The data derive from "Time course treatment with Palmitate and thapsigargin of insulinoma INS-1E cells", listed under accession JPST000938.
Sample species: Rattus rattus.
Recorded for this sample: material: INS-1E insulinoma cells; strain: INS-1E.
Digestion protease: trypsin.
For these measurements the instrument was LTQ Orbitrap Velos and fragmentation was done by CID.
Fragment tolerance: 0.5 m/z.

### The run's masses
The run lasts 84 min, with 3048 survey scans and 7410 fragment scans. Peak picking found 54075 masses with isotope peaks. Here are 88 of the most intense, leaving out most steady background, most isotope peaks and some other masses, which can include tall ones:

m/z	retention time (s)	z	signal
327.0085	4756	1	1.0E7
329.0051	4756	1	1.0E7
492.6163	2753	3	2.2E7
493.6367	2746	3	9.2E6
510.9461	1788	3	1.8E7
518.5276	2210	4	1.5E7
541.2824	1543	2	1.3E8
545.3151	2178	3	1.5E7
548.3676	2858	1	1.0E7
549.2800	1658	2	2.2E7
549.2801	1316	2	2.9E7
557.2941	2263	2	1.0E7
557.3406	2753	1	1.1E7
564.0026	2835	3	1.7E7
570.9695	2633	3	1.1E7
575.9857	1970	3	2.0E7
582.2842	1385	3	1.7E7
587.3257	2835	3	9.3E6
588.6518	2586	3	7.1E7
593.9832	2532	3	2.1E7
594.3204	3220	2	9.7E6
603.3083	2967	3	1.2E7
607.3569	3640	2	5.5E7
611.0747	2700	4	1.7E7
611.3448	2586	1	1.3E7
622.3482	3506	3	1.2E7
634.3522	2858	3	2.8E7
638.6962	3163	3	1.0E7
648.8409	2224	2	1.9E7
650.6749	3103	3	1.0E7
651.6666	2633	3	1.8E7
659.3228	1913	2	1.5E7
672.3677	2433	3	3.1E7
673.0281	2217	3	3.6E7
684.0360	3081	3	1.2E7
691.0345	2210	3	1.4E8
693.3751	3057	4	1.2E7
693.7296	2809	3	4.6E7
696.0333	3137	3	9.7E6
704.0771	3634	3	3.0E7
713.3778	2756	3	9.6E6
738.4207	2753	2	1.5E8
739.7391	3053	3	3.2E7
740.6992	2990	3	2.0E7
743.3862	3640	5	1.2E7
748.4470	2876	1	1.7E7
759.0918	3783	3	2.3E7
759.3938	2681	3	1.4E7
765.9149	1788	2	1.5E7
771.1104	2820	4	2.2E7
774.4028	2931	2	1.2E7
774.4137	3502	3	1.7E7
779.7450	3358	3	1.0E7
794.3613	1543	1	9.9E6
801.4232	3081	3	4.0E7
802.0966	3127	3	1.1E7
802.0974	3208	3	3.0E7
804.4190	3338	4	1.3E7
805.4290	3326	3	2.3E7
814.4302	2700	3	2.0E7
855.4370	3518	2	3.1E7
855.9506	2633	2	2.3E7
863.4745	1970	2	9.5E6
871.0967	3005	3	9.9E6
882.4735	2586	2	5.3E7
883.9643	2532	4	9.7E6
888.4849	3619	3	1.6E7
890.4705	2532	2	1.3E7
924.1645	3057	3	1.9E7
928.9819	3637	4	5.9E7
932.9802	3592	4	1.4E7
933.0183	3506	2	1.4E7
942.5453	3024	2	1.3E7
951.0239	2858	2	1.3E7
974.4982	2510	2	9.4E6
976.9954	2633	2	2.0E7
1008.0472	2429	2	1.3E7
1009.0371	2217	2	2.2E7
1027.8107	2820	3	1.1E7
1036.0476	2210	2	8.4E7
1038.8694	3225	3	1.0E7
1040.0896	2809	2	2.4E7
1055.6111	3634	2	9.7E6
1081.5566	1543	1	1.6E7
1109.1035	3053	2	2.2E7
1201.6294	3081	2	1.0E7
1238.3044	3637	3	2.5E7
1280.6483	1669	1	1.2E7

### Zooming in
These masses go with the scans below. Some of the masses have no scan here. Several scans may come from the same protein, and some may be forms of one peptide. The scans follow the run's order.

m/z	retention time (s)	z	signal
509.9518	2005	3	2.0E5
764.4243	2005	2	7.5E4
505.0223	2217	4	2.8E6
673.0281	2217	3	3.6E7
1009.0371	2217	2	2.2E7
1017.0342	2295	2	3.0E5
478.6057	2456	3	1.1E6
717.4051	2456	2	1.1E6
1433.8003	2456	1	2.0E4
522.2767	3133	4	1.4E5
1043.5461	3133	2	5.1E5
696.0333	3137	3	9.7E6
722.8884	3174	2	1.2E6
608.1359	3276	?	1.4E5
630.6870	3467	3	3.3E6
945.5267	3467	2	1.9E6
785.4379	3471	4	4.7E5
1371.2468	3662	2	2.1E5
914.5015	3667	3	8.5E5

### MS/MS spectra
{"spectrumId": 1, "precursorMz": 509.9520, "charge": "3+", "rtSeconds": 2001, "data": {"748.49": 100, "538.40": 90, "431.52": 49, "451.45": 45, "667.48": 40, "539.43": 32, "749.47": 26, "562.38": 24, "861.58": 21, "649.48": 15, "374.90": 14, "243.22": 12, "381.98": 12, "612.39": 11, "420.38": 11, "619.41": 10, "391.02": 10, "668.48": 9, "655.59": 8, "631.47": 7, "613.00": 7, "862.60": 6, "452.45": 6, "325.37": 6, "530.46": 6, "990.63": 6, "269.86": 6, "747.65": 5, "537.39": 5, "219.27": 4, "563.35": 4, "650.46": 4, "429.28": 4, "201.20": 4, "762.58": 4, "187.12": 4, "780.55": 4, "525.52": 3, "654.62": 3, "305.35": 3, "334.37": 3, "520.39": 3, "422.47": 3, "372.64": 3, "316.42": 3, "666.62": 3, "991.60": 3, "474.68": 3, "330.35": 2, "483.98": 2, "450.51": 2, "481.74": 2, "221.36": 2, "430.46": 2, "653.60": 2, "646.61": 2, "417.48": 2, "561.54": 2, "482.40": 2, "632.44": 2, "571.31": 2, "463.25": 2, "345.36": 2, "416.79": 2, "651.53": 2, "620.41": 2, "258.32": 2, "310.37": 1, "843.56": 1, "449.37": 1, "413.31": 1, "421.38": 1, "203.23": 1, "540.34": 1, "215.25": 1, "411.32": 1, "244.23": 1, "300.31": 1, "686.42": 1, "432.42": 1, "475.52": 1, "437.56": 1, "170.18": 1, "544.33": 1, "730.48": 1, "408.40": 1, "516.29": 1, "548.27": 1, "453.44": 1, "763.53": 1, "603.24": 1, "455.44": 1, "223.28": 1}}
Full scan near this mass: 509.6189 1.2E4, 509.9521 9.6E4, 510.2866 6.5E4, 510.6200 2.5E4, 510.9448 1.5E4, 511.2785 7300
Ranked matches:
1) [+304.2054]-DAAGELESK[+304.2054]: probable
2) [+304.2054]-ENAELESK[+304.2054]: unlikely
More than one peptide fits the precursor and some of the fragments.
Source protein: Choline kinase alpha (Chka, Q01134, Rattus norvegicus)
Marked peaks (best match): y2++ = 269.86; y3++ = 334.37; b5++ = 374.90; y4-H2O++ = 381.98; y4++ = 391.02; b1 = 420.38; b1 M+1 = 421.38; b6++ = 431.52; y1 = 451.45; y1 M+1 = 452.45; y6++ = 483.98; y2-H2O = 520.39; y2 = 538.40; b3 = 562.38; b3 M+1 = 563.35; b4 = 619.41; b4 M+1 = 620.41; y3-H2O = 649.48; y3 = 667.48; y3 M+1 = 668.48; b5 = 748.49; b5 M+1 = 749.47; y4-H2O = 762.58; y4-H2O M+1 = 763.53; y4 = 780.55; b6 = 861.58; b6 M+1 = 862.60; b7 = 990.63; b7 M+1 = 991.60

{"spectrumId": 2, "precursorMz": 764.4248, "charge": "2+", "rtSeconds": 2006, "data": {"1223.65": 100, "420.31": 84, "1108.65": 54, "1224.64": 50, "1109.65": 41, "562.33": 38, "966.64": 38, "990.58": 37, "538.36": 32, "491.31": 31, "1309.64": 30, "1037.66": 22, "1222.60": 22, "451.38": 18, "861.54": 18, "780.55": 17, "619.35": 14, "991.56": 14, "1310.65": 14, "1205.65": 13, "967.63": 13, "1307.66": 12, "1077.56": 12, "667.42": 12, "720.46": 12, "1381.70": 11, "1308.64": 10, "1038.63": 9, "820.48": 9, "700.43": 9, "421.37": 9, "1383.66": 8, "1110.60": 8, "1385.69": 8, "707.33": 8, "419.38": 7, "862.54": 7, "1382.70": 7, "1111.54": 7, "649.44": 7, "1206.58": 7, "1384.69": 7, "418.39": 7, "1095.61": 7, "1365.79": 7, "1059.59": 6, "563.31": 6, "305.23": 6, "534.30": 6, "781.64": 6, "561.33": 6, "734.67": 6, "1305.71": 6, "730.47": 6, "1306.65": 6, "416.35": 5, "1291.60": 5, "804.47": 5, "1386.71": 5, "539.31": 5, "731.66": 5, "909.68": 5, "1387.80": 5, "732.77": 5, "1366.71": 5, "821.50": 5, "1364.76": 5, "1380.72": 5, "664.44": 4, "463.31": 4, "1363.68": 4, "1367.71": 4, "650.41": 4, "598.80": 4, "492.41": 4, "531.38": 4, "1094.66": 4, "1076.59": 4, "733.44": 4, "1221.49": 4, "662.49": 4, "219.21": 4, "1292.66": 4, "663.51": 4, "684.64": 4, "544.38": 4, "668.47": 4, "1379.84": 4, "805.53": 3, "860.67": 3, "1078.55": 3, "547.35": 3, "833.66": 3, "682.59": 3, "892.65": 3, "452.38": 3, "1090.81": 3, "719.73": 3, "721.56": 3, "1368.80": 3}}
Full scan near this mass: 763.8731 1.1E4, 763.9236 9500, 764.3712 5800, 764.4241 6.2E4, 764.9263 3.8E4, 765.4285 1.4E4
The same neutral mass as scan 1, at another charge and at about the same time. The peaks in common include that scan's b3, b4, b6, b7, y1, y2, y3 and y4.
Ranked matches:
1) [+304.2054]-DAAGELESK[+304.2054]: confident
Source protein: Choline kinase alpha (Chka, Q01134, Rattus norvegicus)
Marked peaks: b1 = 420.31; b1 M+1 = 421.37; y1 = 451.38; y1 M+1 = 452.38; a2 = 463.31; b2 = 491.31; b2 M+1 = 492.41; a3 = 534.30; y2 = 538.36; y2 M+1 = 539.31; b3-H2O = 544.38; b3 = 562.33; b3 M+1 = 563.31; b4 = 619.35; y3-H2O = 649.44; y3 = 667.42; y3 M+1 = 668.47; a5 = 720.46; b5-H2O = 730.47; y4 = 780.55; y4 M+1 = 781.64; b6 = 861.54; b6 M+1 = 862.54; y6 = 966.64; y6 M+1 = 967.63; b7 = 990.58; b7 M+1 = 991.56; y7 = 1037.66; y7 M+1 = 1038.63; b8-H2O = 1059.59; b8 = 1077.56; b8 M+1 = 1078.55; y8 = 1108.65; y8 M+1 = 1109.65

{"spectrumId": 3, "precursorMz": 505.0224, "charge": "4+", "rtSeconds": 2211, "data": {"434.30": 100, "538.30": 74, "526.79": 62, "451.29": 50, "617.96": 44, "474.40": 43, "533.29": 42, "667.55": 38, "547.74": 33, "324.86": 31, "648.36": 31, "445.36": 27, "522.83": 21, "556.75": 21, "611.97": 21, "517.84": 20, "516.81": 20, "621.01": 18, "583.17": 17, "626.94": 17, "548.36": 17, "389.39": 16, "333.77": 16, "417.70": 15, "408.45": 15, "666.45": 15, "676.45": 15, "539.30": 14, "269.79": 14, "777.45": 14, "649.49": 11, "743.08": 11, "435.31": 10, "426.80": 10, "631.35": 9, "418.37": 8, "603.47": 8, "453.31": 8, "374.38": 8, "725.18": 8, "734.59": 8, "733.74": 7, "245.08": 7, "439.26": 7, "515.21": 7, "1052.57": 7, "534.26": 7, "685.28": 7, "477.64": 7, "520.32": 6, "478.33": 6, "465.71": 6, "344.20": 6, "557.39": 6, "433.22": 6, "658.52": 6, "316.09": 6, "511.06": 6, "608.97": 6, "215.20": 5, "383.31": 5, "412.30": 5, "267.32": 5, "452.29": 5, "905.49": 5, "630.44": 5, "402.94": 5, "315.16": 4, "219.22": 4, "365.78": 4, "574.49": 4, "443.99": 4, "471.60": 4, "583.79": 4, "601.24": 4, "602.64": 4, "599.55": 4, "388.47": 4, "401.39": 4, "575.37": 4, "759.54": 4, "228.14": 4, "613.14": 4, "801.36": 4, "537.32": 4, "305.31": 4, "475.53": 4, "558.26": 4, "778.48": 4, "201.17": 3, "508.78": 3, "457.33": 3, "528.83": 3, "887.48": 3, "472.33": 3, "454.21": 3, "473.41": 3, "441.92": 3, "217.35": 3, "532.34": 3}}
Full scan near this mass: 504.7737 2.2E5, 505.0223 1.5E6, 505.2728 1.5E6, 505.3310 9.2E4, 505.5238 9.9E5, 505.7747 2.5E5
Ranked matches:
1) [+304.2054]-EVDEQM[+15.9949]LSVQSK[+304.2054]: confident
Source protein: Tubulin beta chain (Tubb4a, A6KQR9, Rattus norvegicus)
Marked peaks: y2++ = 269.79; b3++ = 324.86; y3++ = 333.77; b4++ = 389.39; y5++ = 426.80; b1 = 434.30; b1 M+1 = 435.31; y1 = 451.29; y1 M+1 = 452.29; b5++ = 453.31; y6-H2O++ = 474.40; b6-H2O++ = 517.84; y2-H2O = 520.32; b6++ = 526.79; b2 = 533.29; b2 M+1 = 534.26; y2 = 538.30; y2 M+1 = 539.30; y7++ = 556.75; b7++ = 583.17; y8-H2O++ = 611.97; b8-H2O++ = 617.96; y8++ = 621.01; b8++ = 626.94; b3 = 648.36; b3 M+1 = 649.49; y3 = 666.45; b9-H2O++ = 667.55; b9++ or y9-H2O++ = 676.45; y10++ = 743.08; b4 = 777.45; b4 M+1 = 778.48; b5-H2O = 887.48; b5 = 905.49; b6 = 1052.57

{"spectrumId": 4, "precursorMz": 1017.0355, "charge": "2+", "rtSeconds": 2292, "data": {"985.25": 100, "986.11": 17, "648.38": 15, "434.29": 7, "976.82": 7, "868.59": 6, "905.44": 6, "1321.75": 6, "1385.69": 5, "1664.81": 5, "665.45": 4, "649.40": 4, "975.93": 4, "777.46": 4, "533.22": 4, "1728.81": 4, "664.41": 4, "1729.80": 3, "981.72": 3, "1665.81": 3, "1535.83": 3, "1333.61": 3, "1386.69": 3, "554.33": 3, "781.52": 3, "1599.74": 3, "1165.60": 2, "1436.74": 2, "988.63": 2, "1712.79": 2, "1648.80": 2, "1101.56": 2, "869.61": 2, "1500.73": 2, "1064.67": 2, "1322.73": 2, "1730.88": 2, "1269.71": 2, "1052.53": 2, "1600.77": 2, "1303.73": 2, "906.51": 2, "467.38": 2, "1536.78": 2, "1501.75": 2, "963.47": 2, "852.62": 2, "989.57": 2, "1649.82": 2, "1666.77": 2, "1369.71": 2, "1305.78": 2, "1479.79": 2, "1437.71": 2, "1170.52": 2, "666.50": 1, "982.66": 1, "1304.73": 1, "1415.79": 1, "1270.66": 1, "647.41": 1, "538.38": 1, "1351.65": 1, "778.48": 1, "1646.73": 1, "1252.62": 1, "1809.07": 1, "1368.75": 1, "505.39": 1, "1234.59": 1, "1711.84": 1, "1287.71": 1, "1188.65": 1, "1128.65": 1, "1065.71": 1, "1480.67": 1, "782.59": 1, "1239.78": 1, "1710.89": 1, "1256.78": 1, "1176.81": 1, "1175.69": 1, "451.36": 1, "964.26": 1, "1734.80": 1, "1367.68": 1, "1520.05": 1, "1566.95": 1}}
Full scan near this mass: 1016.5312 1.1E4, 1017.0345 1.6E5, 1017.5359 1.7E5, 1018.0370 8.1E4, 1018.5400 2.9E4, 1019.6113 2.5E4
Ranked matches:
1) [+304.2054]-EVDEQM[+31.9898]LSVQSK[+304.2054]: possible
Source protein: Tubulin beta chain (Tubb4a, A6KQR9, Rattus norvegicus), if the peptide is right
Marked peaks: b2 = 533.22; b3 = 648.38; b4 = 777.46; b4 M+1 = 778.48; b5 = 905.44; b5 M+1 = 906.51; y9 = 1385.69; y9 M+1 = 1386.69; y10 = 1500.73; y10 M+1 = 1501.75; y11 = 1599.74; y11 M+1 = 1600.77

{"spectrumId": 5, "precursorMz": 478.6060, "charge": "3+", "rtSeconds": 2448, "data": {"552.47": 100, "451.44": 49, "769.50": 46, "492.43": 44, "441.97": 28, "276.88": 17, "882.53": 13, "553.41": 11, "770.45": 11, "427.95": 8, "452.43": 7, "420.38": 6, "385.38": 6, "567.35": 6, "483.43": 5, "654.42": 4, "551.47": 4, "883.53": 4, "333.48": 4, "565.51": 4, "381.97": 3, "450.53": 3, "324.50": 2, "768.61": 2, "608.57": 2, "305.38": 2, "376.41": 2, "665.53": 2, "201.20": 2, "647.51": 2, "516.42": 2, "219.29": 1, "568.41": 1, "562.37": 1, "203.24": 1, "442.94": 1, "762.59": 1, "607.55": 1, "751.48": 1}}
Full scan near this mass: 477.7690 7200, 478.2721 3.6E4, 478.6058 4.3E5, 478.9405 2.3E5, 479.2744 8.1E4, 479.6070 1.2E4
Ranked matches:
1) [+304.2054]-DFSDITK[+304.2054]: confident
Source protein: Nucleolar RNA helicase 2 (Ddx21, Q3B8Q1, Rattus norvegicus)
Marked peaks: y2++ = 276.88; y3++ = 333.48; y4-H2O++ = 381.97; b4++ = 385.38; b1 = 420.38; b5++ = 441.97; y1 = 451.44; y1 M+1 = 452.43; b6-H2O++ = 483.43; b6++ = 492.43; y2 = 552.47; y2 M+1 = 553.41; b2 = 567.35; b2 M+1 = 568.41; b3 = 654.42; b4 = 769.50; b4 M+1 = 770.45; b5 = 882.53; b5 M+1 = 883.53

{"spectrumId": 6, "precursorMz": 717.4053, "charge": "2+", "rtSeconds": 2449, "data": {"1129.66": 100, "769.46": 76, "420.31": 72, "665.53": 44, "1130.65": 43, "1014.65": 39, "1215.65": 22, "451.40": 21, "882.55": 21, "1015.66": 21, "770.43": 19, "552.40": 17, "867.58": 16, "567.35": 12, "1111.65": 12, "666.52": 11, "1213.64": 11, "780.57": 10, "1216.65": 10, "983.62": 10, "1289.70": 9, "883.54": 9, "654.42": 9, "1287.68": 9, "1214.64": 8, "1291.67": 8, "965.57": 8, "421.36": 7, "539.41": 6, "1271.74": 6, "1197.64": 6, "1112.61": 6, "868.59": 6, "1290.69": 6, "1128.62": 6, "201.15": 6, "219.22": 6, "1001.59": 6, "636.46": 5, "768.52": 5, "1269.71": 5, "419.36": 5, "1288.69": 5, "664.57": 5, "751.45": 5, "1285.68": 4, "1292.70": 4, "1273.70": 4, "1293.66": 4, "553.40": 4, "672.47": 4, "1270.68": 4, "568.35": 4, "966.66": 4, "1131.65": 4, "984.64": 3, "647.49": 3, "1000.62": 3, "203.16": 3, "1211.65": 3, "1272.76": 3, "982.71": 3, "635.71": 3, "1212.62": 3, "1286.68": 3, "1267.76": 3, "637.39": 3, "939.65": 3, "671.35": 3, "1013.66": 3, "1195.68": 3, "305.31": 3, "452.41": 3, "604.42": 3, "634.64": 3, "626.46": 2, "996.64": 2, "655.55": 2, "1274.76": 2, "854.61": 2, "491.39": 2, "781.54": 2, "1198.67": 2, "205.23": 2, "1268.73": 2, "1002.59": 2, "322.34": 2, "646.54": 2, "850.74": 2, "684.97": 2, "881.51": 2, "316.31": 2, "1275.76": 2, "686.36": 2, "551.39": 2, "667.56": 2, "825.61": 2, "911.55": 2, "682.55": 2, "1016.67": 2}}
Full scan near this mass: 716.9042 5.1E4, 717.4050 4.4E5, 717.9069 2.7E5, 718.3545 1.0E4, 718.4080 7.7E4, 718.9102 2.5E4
The same neutral mass as scan 5, at another charge and at about the same time. The peaks in common include scan 5's b1, b2, b3, b4, b5, y1 and y2.
Ranked matches:
1) [+304.2054]-DFSDITK[+304.2054]: confident
Source protein: Nucleolar RNA helicase 2 (Ddx21, Q3B8Q1, Rattus norvegicus)
Marked peaks: b1 = 420.31; b1 M+1 = 421.36; y1 = 451.40; y1 M+1 = 452.41; a2 = 539.41; y2 = 552.40; y2 M+1 = 553.40; b2 = 567.35; b2 M+1 = 568.35; a3 = 626.46; b3-H2O = 636.46; y3-H2O = 647.49; b3 = 654.42; b3 M+1 = 655.55; y3 = 665.53; y3 M+1 = 666.52; b4-H2O = 751.45; b4 = 769.46; b4 M+1 = 770.43; y4 = 780.57; y4 M+1 = 781.54; y5 = 867.58; y5 M+1 = 868.59; b5 = 882.55; b5 M+1 = 883.54; b6-H2O = 965.57; b6-H2O M+1 = 966.66; b6 = 983.62; b6 M+1 = 984.64; y6-H2O = 996.64; y6 = 1014.65; y6 M+1 = 1015.66

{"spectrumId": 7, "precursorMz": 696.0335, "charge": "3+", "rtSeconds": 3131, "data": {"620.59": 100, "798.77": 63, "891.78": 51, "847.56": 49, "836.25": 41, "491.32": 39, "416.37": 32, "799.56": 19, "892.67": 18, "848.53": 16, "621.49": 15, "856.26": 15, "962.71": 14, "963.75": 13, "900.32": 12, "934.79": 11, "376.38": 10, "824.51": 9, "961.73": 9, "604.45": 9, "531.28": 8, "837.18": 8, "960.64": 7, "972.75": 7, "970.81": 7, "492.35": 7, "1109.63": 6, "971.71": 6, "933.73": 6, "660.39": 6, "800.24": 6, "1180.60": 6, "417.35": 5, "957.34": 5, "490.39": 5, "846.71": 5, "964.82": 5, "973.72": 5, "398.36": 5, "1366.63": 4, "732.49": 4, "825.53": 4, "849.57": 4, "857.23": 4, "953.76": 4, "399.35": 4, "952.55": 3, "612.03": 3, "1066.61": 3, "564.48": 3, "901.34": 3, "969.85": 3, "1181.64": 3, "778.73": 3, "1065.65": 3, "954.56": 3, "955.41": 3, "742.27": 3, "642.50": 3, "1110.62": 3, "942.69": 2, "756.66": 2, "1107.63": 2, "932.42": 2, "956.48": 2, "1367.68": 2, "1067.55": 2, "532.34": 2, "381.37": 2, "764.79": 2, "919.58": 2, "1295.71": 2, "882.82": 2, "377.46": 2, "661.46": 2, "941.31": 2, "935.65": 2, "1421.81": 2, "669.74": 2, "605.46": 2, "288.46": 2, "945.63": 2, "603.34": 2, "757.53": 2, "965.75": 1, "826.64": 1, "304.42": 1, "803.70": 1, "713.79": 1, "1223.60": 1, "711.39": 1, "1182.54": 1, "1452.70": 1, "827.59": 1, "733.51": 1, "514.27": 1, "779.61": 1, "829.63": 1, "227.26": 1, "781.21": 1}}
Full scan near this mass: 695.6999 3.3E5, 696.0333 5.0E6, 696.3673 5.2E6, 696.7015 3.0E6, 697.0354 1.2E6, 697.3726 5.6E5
Ranked matches:
1) [+304.2054]-ADIQDIFYREDQIR: confident
Source protein: Small ribosomal subunit protein mS23 (Mrps23, D3ZIN7, Rattus norvegicus)
Marked peaks: b1 = 376.38; b1 M+1 = 377.46; y3-H2O = 398.36; y3 = 416.37; y3 M+1 = 417.35; y7++ = 490.39; b2 = 491.32; b2 M+1 = 492.35; y4 = 531.28; y4 M+1 = 532.34; b3 = 604.45; b3 M+1 = 605.46; y9++ = 620.59; y5-H2O = 642.50; y5 = 660.39; y5 M+1 = 661.46; b4 = 732.49; b4 M+1 = 733.51; b10++ = 778.73; y12++ = 798.77; b11++ = 836.25; b5 = 847.56; b5 M+1 = 848.53; y13++ = 856.26; b12++ = 900.32; b6-H2O = 942.69; b6 = 960.64; b7 = 1107.63; y8-NH3 = 1109.63; y8-NH3 M+1 = 1110.62

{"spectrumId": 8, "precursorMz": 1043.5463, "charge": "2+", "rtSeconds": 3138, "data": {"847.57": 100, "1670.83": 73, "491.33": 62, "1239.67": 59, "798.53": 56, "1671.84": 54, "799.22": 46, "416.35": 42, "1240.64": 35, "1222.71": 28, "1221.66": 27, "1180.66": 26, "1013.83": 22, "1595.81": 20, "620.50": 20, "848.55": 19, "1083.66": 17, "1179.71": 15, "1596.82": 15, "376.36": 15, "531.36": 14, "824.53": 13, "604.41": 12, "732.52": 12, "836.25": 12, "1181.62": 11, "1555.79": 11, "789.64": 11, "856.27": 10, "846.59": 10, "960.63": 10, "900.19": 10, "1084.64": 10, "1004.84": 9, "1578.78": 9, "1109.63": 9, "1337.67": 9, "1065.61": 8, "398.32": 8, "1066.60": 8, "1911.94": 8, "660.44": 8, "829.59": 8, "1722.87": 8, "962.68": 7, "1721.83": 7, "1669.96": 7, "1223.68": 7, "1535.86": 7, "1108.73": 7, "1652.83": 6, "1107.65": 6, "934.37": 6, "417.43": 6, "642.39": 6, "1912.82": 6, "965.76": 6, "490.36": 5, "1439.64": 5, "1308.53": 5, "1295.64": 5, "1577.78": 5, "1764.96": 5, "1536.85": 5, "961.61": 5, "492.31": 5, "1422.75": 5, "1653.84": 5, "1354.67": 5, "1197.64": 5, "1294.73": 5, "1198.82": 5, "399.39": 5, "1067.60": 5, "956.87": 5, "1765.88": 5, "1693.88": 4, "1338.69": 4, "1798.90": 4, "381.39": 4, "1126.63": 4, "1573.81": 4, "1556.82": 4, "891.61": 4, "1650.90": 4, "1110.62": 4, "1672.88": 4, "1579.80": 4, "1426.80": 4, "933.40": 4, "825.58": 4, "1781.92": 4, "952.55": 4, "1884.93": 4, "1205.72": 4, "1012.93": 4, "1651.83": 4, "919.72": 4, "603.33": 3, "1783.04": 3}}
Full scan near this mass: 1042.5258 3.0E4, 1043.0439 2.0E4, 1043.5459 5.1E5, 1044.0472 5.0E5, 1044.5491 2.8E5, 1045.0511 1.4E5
The same neutral mass as scan 7, at another charge and at about the same time. The peaks in common include scan 7's b12++, y3, y4, y5, y7++, y9++, y12++ and y13++.
Ranked matches:
1) [+304.2054]-ADIQDIFYREDQIR: confident
Source protein: Small ribosomal subunit protein mS23 (Mrps23, D3ZIN7, Rattus norvegicus)
Marked peaks: b1 = 376.36; y3-H2O = 398.32; y3 = 416.35; y3 M+1 = 417.43; y7++ = 490.36; b2 = 491.33; b2 M+1 = 492.31; y4 = 531.36; b3 = 604.41; y9++ = 620.50; y5-H2O = 642.39; y5 = 660.44; b4 = 732.52; y12-H2O++ = 789.64; y12++ = 798.53; b5-H2O = 829.59; b11++ = 836.25; b5 = 847.57; b5 M+1 = 848.55; y13++ = 856.27; b12++ = 900.19; b6 = 960.63; b7 = 1107.65; y8-NH3 = 1109.63; y8-NH3 M+1 = 1110.62; y8 = 1126.63; y9-H2O = 1221.66; y9-NH3 = 1222.71; y9-NH3 M+1 = 1223.68; y9 = 1239.67; y9 M+1 = 1240.64; y10-NH3 = 1337.67; y10-NH3 M+1 = 1338.69; y10 = 1354.67; b9 = 1426.80; b10 = 1555.79; b10 M+1 = 1556.82; y12-H2O = 1577.78; y12-NH3 = 1578.78; y12-NH3 M+1 = 1579.80; y12 = 1595.81; y12 M+1 = 1596.82; b11-H2O = 1652.83; b11 = 1670.83; b11 M+1 = 1671.84; y13-NH3 = 1693.88; b12-NH3 = 1781.92; b12-NH3 M+1 = 1783.04; b12 = 1798.90; b13 = 1911.94; b13 M+1 = 1912.82

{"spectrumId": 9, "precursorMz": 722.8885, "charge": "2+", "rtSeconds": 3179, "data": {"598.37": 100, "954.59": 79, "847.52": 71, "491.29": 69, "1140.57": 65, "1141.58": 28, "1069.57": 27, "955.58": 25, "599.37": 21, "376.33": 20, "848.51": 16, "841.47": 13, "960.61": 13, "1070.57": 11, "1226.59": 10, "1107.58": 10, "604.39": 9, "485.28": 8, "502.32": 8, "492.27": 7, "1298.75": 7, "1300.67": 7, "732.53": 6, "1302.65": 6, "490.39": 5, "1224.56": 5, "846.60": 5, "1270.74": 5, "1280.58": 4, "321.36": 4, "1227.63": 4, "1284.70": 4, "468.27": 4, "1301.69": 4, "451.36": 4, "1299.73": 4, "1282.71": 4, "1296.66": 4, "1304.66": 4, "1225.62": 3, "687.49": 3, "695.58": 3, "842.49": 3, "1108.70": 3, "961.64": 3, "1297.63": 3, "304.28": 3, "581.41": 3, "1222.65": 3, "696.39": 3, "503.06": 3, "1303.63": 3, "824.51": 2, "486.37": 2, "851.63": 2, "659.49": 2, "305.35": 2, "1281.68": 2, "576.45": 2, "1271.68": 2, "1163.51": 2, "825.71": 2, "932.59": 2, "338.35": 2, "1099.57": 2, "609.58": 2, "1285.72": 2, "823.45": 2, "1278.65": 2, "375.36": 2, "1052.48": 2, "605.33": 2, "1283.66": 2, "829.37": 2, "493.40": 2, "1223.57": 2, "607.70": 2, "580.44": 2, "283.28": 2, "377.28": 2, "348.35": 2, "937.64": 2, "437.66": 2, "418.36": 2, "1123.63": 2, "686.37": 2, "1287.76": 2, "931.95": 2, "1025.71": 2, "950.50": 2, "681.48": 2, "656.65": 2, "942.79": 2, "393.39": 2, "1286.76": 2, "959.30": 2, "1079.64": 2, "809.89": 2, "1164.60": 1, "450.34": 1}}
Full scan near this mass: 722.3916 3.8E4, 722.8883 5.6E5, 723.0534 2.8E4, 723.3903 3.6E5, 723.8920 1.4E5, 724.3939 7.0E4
Against scan 8, the neutral mass is about 641.32 Da lighter. Recurring here: that scan's b1, b2, b3, b4, b5, b6 and b7. Shifted by that mass: scan 8's b13 to 1270.74 (b8 here), y8 to 485.28 (y3 here), y9 to 598.37 (y4 here), y12 to 954.59 (y7 here).
Ranked matches:
1) [+304.2054]-ADIQDIFYR: confident
Source protein: Small ribosomal subunit protein mS23 (Mrps23, D3ZIN7, Rattus norvegicus)
Marked peaks: y2 = 338.35; b1 = 376.33; b1 M+1 = 377.28; y3-NH3 = 468.27; y3 = 485.28; y3 M+1 = 486.37; b2 = 491.29; b2 M+1 = 492.27; a3 = 576.45; y4-NH3 = 581.41; y4 = 598.37; y4 M+1 = 599.37; b3 = 604.39; b3 M+1 = 605.33; b4 = 732.53; y6-H2O = 823.45; y6-NH3 = 824.51; y6 = 841.47; y6 M+1 = 842.49; b5 = 847.52; b5 M+1 = 848.51; a6 = 932.59; y7 = 954.59; y7 M+1 = 955.58; b6 = 960.61; b6 M+1 = 961.64; y8 = 1069.57; y8 M+1 = 1070.57; b7 = 1107.58; b7 M+1 = 1108.70; b8 = 1270.74; b8 M+1 = 1271.68

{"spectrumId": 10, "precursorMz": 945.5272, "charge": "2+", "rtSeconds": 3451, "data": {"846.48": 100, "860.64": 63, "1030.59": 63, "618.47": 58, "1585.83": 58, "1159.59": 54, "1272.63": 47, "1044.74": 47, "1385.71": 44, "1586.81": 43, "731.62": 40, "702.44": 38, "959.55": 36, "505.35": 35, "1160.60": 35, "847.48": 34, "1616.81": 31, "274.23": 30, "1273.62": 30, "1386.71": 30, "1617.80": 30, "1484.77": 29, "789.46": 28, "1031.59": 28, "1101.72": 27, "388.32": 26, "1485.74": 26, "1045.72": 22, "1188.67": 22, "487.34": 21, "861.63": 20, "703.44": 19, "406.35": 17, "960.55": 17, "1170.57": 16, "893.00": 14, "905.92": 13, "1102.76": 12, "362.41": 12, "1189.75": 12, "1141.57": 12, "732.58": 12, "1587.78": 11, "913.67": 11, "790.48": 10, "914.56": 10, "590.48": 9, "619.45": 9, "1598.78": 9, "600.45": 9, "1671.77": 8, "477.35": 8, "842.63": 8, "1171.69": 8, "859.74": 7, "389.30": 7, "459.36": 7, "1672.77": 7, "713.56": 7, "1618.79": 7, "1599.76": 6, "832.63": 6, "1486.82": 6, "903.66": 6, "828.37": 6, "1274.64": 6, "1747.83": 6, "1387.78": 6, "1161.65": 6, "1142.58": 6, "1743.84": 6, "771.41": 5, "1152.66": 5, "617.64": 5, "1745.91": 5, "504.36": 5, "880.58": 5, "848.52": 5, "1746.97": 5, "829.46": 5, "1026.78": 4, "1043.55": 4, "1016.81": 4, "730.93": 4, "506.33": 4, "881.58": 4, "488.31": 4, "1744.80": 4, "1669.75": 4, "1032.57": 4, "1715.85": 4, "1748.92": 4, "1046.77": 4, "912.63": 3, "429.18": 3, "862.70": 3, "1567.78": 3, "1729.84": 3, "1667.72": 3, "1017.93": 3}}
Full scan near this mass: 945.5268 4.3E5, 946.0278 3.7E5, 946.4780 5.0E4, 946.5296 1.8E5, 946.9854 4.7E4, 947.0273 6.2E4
Ranked matches:
1) [+304.2054]-TVLLEALGSPSEDVR: confident
Source protein: Cullin-associated NEDD8-dissociated protein 2 (Cand2, Q9R0L4, Rattus norvegicus)
Marked peaks: y2 = 274.23; y3 = 389.30; b1 = 406.35; a2 = 477.35; b2-H2O = 487.34; b2 = 505.35; b2 M+1 = 506.33; a3 = 590.48; b3-H2O = 600.45; b3 = 618.47; b3 M+1 = 619.45; y6 = 702.44; y6 M+1 = 703.44; b4-H2O = 713.56; b4 = 731.62; b4 M+1 = 732.58; y7-H2O = 771.41; y7 = 789.46; y7 M+1 = 790.48; y8-H2O = 828.37; a5 = 832.63; b5-H2O = 842.63; y8 = 846.48; y8 M+1 = 847.48; b5 = 860.64; b5 M+1 = 861.63; a6 = 903.66; b6-H2O = 913.67; y9 = 959.55; y9 M+1 = 960.55; a7 = 1016.81; b7-H2O = 1026.78; y10 = 1030.59; y10 M+1 = 1031.59; b7 = 1044.74; b7 M+1 = 1045.72; b8 = 1101.72; b8 M+1 = 1102.76; y11-H2O = 1141.57; y11 = 1159.59; y11 M+1 = 1160.60; b9 = 1188.67; b9 M+1 = 1189.75; y12 = 1272.63; y12 M+1 = 1273.62; y13 = 1385.71; y13 M+1 = 1386.71; y14 = 1484.77; y14 M+1 = 1485.74; b13 = 1616.81; b13 M+1 = 1617.80; b14 = 1715.85

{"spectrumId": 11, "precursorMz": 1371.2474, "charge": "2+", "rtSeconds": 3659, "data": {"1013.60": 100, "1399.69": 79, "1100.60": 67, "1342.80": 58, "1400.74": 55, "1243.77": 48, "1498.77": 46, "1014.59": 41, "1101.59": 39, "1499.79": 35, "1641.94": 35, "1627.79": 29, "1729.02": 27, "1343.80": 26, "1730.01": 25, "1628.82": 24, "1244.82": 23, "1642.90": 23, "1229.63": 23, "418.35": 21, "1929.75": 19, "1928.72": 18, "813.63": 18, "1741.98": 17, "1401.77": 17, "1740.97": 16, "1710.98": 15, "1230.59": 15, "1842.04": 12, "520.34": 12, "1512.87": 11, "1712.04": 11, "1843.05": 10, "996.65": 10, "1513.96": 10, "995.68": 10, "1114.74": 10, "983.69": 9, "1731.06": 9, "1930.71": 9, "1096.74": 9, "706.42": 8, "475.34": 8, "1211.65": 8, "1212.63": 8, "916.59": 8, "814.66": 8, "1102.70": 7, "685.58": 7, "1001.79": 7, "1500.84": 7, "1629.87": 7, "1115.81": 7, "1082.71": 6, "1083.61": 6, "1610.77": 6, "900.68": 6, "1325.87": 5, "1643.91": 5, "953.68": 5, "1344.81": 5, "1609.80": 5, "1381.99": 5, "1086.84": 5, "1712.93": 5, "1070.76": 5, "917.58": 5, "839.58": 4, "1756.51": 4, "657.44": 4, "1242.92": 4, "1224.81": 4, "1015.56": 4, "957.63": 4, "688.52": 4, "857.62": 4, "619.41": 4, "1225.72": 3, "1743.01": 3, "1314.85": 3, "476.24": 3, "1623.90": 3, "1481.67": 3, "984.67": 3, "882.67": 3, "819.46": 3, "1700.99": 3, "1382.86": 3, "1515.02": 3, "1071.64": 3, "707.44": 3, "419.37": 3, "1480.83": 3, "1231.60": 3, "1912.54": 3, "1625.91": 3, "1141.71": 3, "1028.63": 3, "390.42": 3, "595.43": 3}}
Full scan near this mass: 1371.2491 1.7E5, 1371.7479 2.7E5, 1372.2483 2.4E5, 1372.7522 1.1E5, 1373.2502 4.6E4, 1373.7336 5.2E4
Ranked matches:
1) [+304.2054]-IGPLQSTLEVGLESPPLSVSEER: confident
Source protein: Ubiquitin-protein ligase E3C (Ube3c, D3ZHB7, Rattus norvegicus)
Marked peaks: a1 = 390.42; b1 = 418.35; b1 M+1 = 419.37; b2 = 475.34; b2 M+1 = 476.24; y4 = 520.34; y5 = 619.41; a4 = 657.44; b4 = 685.58; y6 = 706.42; y6 M+1 = 707.44; b5 = 813.63; b5 M+1 = 814.66; y7 = 819.46; b6-H2O = 882.67; b6 = 900.68; y8 = 916.59; y8 M+1 = 917.58; b7-H2O = 983.69; y9 = 1013.60; y9 M+1 = 1014.59; a8 = 1086.84; b8-H2O = 1096.74; y10 = 1100.60; y10 M+1 = 1101.59; b8 = 1114.74; b8 M+1 = 1115.81; y11-H2O = 1211.65; y11 = 1229.63; y11 M+1 = 1230.59; b9 = 1243.77; b9 M+1 = 1244.82; a10 = 1314.85; b10-NH3 = 1325.87; b10 or y12 = 1342.80; y13 = 1399.69; y13 M+1 = 1400.74; y14-H2O = 1480.83; y14 = 1498.77; y14 M+1 = 1499.79; b12 = 1512.87; b12 M+1 = 1513.96; y15-H2O = 1609.80; y15-NH3 = 1610.77; b13-H2O = 1623.90; y15 = 1627.79; y15 M+1 = 1628.82; b13 = 1641.94; b13 M+1 = 1642.90; a14 = 1700.99; b14-H2O = 1710.98; b14-H2O M+1 = 1712.04; b14 = 1729.02; b14 M+1 = 1730.01; y16 = 1740.97; y16 M+1 = 1741.98; y17 = 1842.04; y17 M+1 = 1843.05

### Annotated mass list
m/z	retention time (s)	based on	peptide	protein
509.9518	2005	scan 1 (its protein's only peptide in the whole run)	[+304.2054]-DAAGELESK[+304.2054]	Chka (rests on one peptide)
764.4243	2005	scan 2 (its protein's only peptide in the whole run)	[+304.2054]-DAAGELESK[+304.2054]	Chka (rests on one peptide)
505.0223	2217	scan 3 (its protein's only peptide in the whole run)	[+304.2054]-EVDEQM[+15.9949]LSVQSK[+304.2054]	Tubb4a (rests on one peptide)
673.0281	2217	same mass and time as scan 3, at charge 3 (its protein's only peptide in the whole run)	[+304.2054]-EVDEQM[+15.9949]LSVQSK[+304.2054]	Tubb4a (rests on one peptide)
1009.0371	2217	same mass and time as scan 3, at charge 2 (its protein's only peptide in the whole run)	[+304.2054]-EVDEQM[+15.9949]LSVQSK[+304.2054]	Tubb4a (rests on one peptide)
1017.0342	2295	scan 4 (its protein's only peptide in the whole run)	[+304.2054]-EVDEQM[+31.9898]LSVQSK[+304.2054] (only a guess)	Tubb4a, if the peptide is right (rests on one peptide)
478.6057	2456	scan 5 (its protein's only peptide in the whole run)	[+304.2054]-DFSDITK[+304.2054]	Ddx21 (rests on one peptide)
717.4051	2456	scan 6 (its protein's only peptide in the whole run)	[+304.2054]-DFSDITK[+304.2054]	Ddx21 (rests on one peptide)
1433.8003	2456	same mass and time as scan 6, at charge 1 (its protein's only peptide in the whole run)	[+304.2054]-DFSDITK[+304.2054]	Ddx21 (rests on one peptide)
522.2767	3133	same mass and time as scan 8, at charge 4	[+304.2054]-ADIQDIFYREDQIR	Mrps23
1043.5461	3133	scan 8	[+304.2054]-ADIQDIFYREDQIR	Mrps23
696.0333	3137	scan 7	[+304.2054]-ADIQDIFYREDQIR	Mrps23
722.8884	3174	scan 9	[+304.2054]-ADIQDIFYR	Mrps23
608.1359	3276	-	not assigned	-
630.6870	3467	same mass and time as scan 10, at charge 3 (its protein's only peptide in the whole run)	[+304.2054]-TVLLEALGSPSEDVR	Cand2 (rests on one peptide)
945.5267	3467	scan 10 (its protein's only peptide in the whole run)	[+304.2054]-TVLLEALGSPSEDVR	Cand2 (rests on one peptide)
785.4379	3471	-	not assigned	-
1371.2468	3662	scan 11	[+304.2054]-IGPLQSTLEVGLESPPLSVSEER	Ube3c
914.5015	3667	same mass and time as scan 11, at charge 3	[+304.2054]-IGPLQSTLEVGLESPPLSVSEER	Ube3c

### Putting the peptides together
- Scans 7, 8 and 9: 2 peptides of Small ribosomal subunit protein mS23 (Mrps23, D3ZIN7, Rattus norvegicus). These scans cover residues 58-71 of its 177 residues.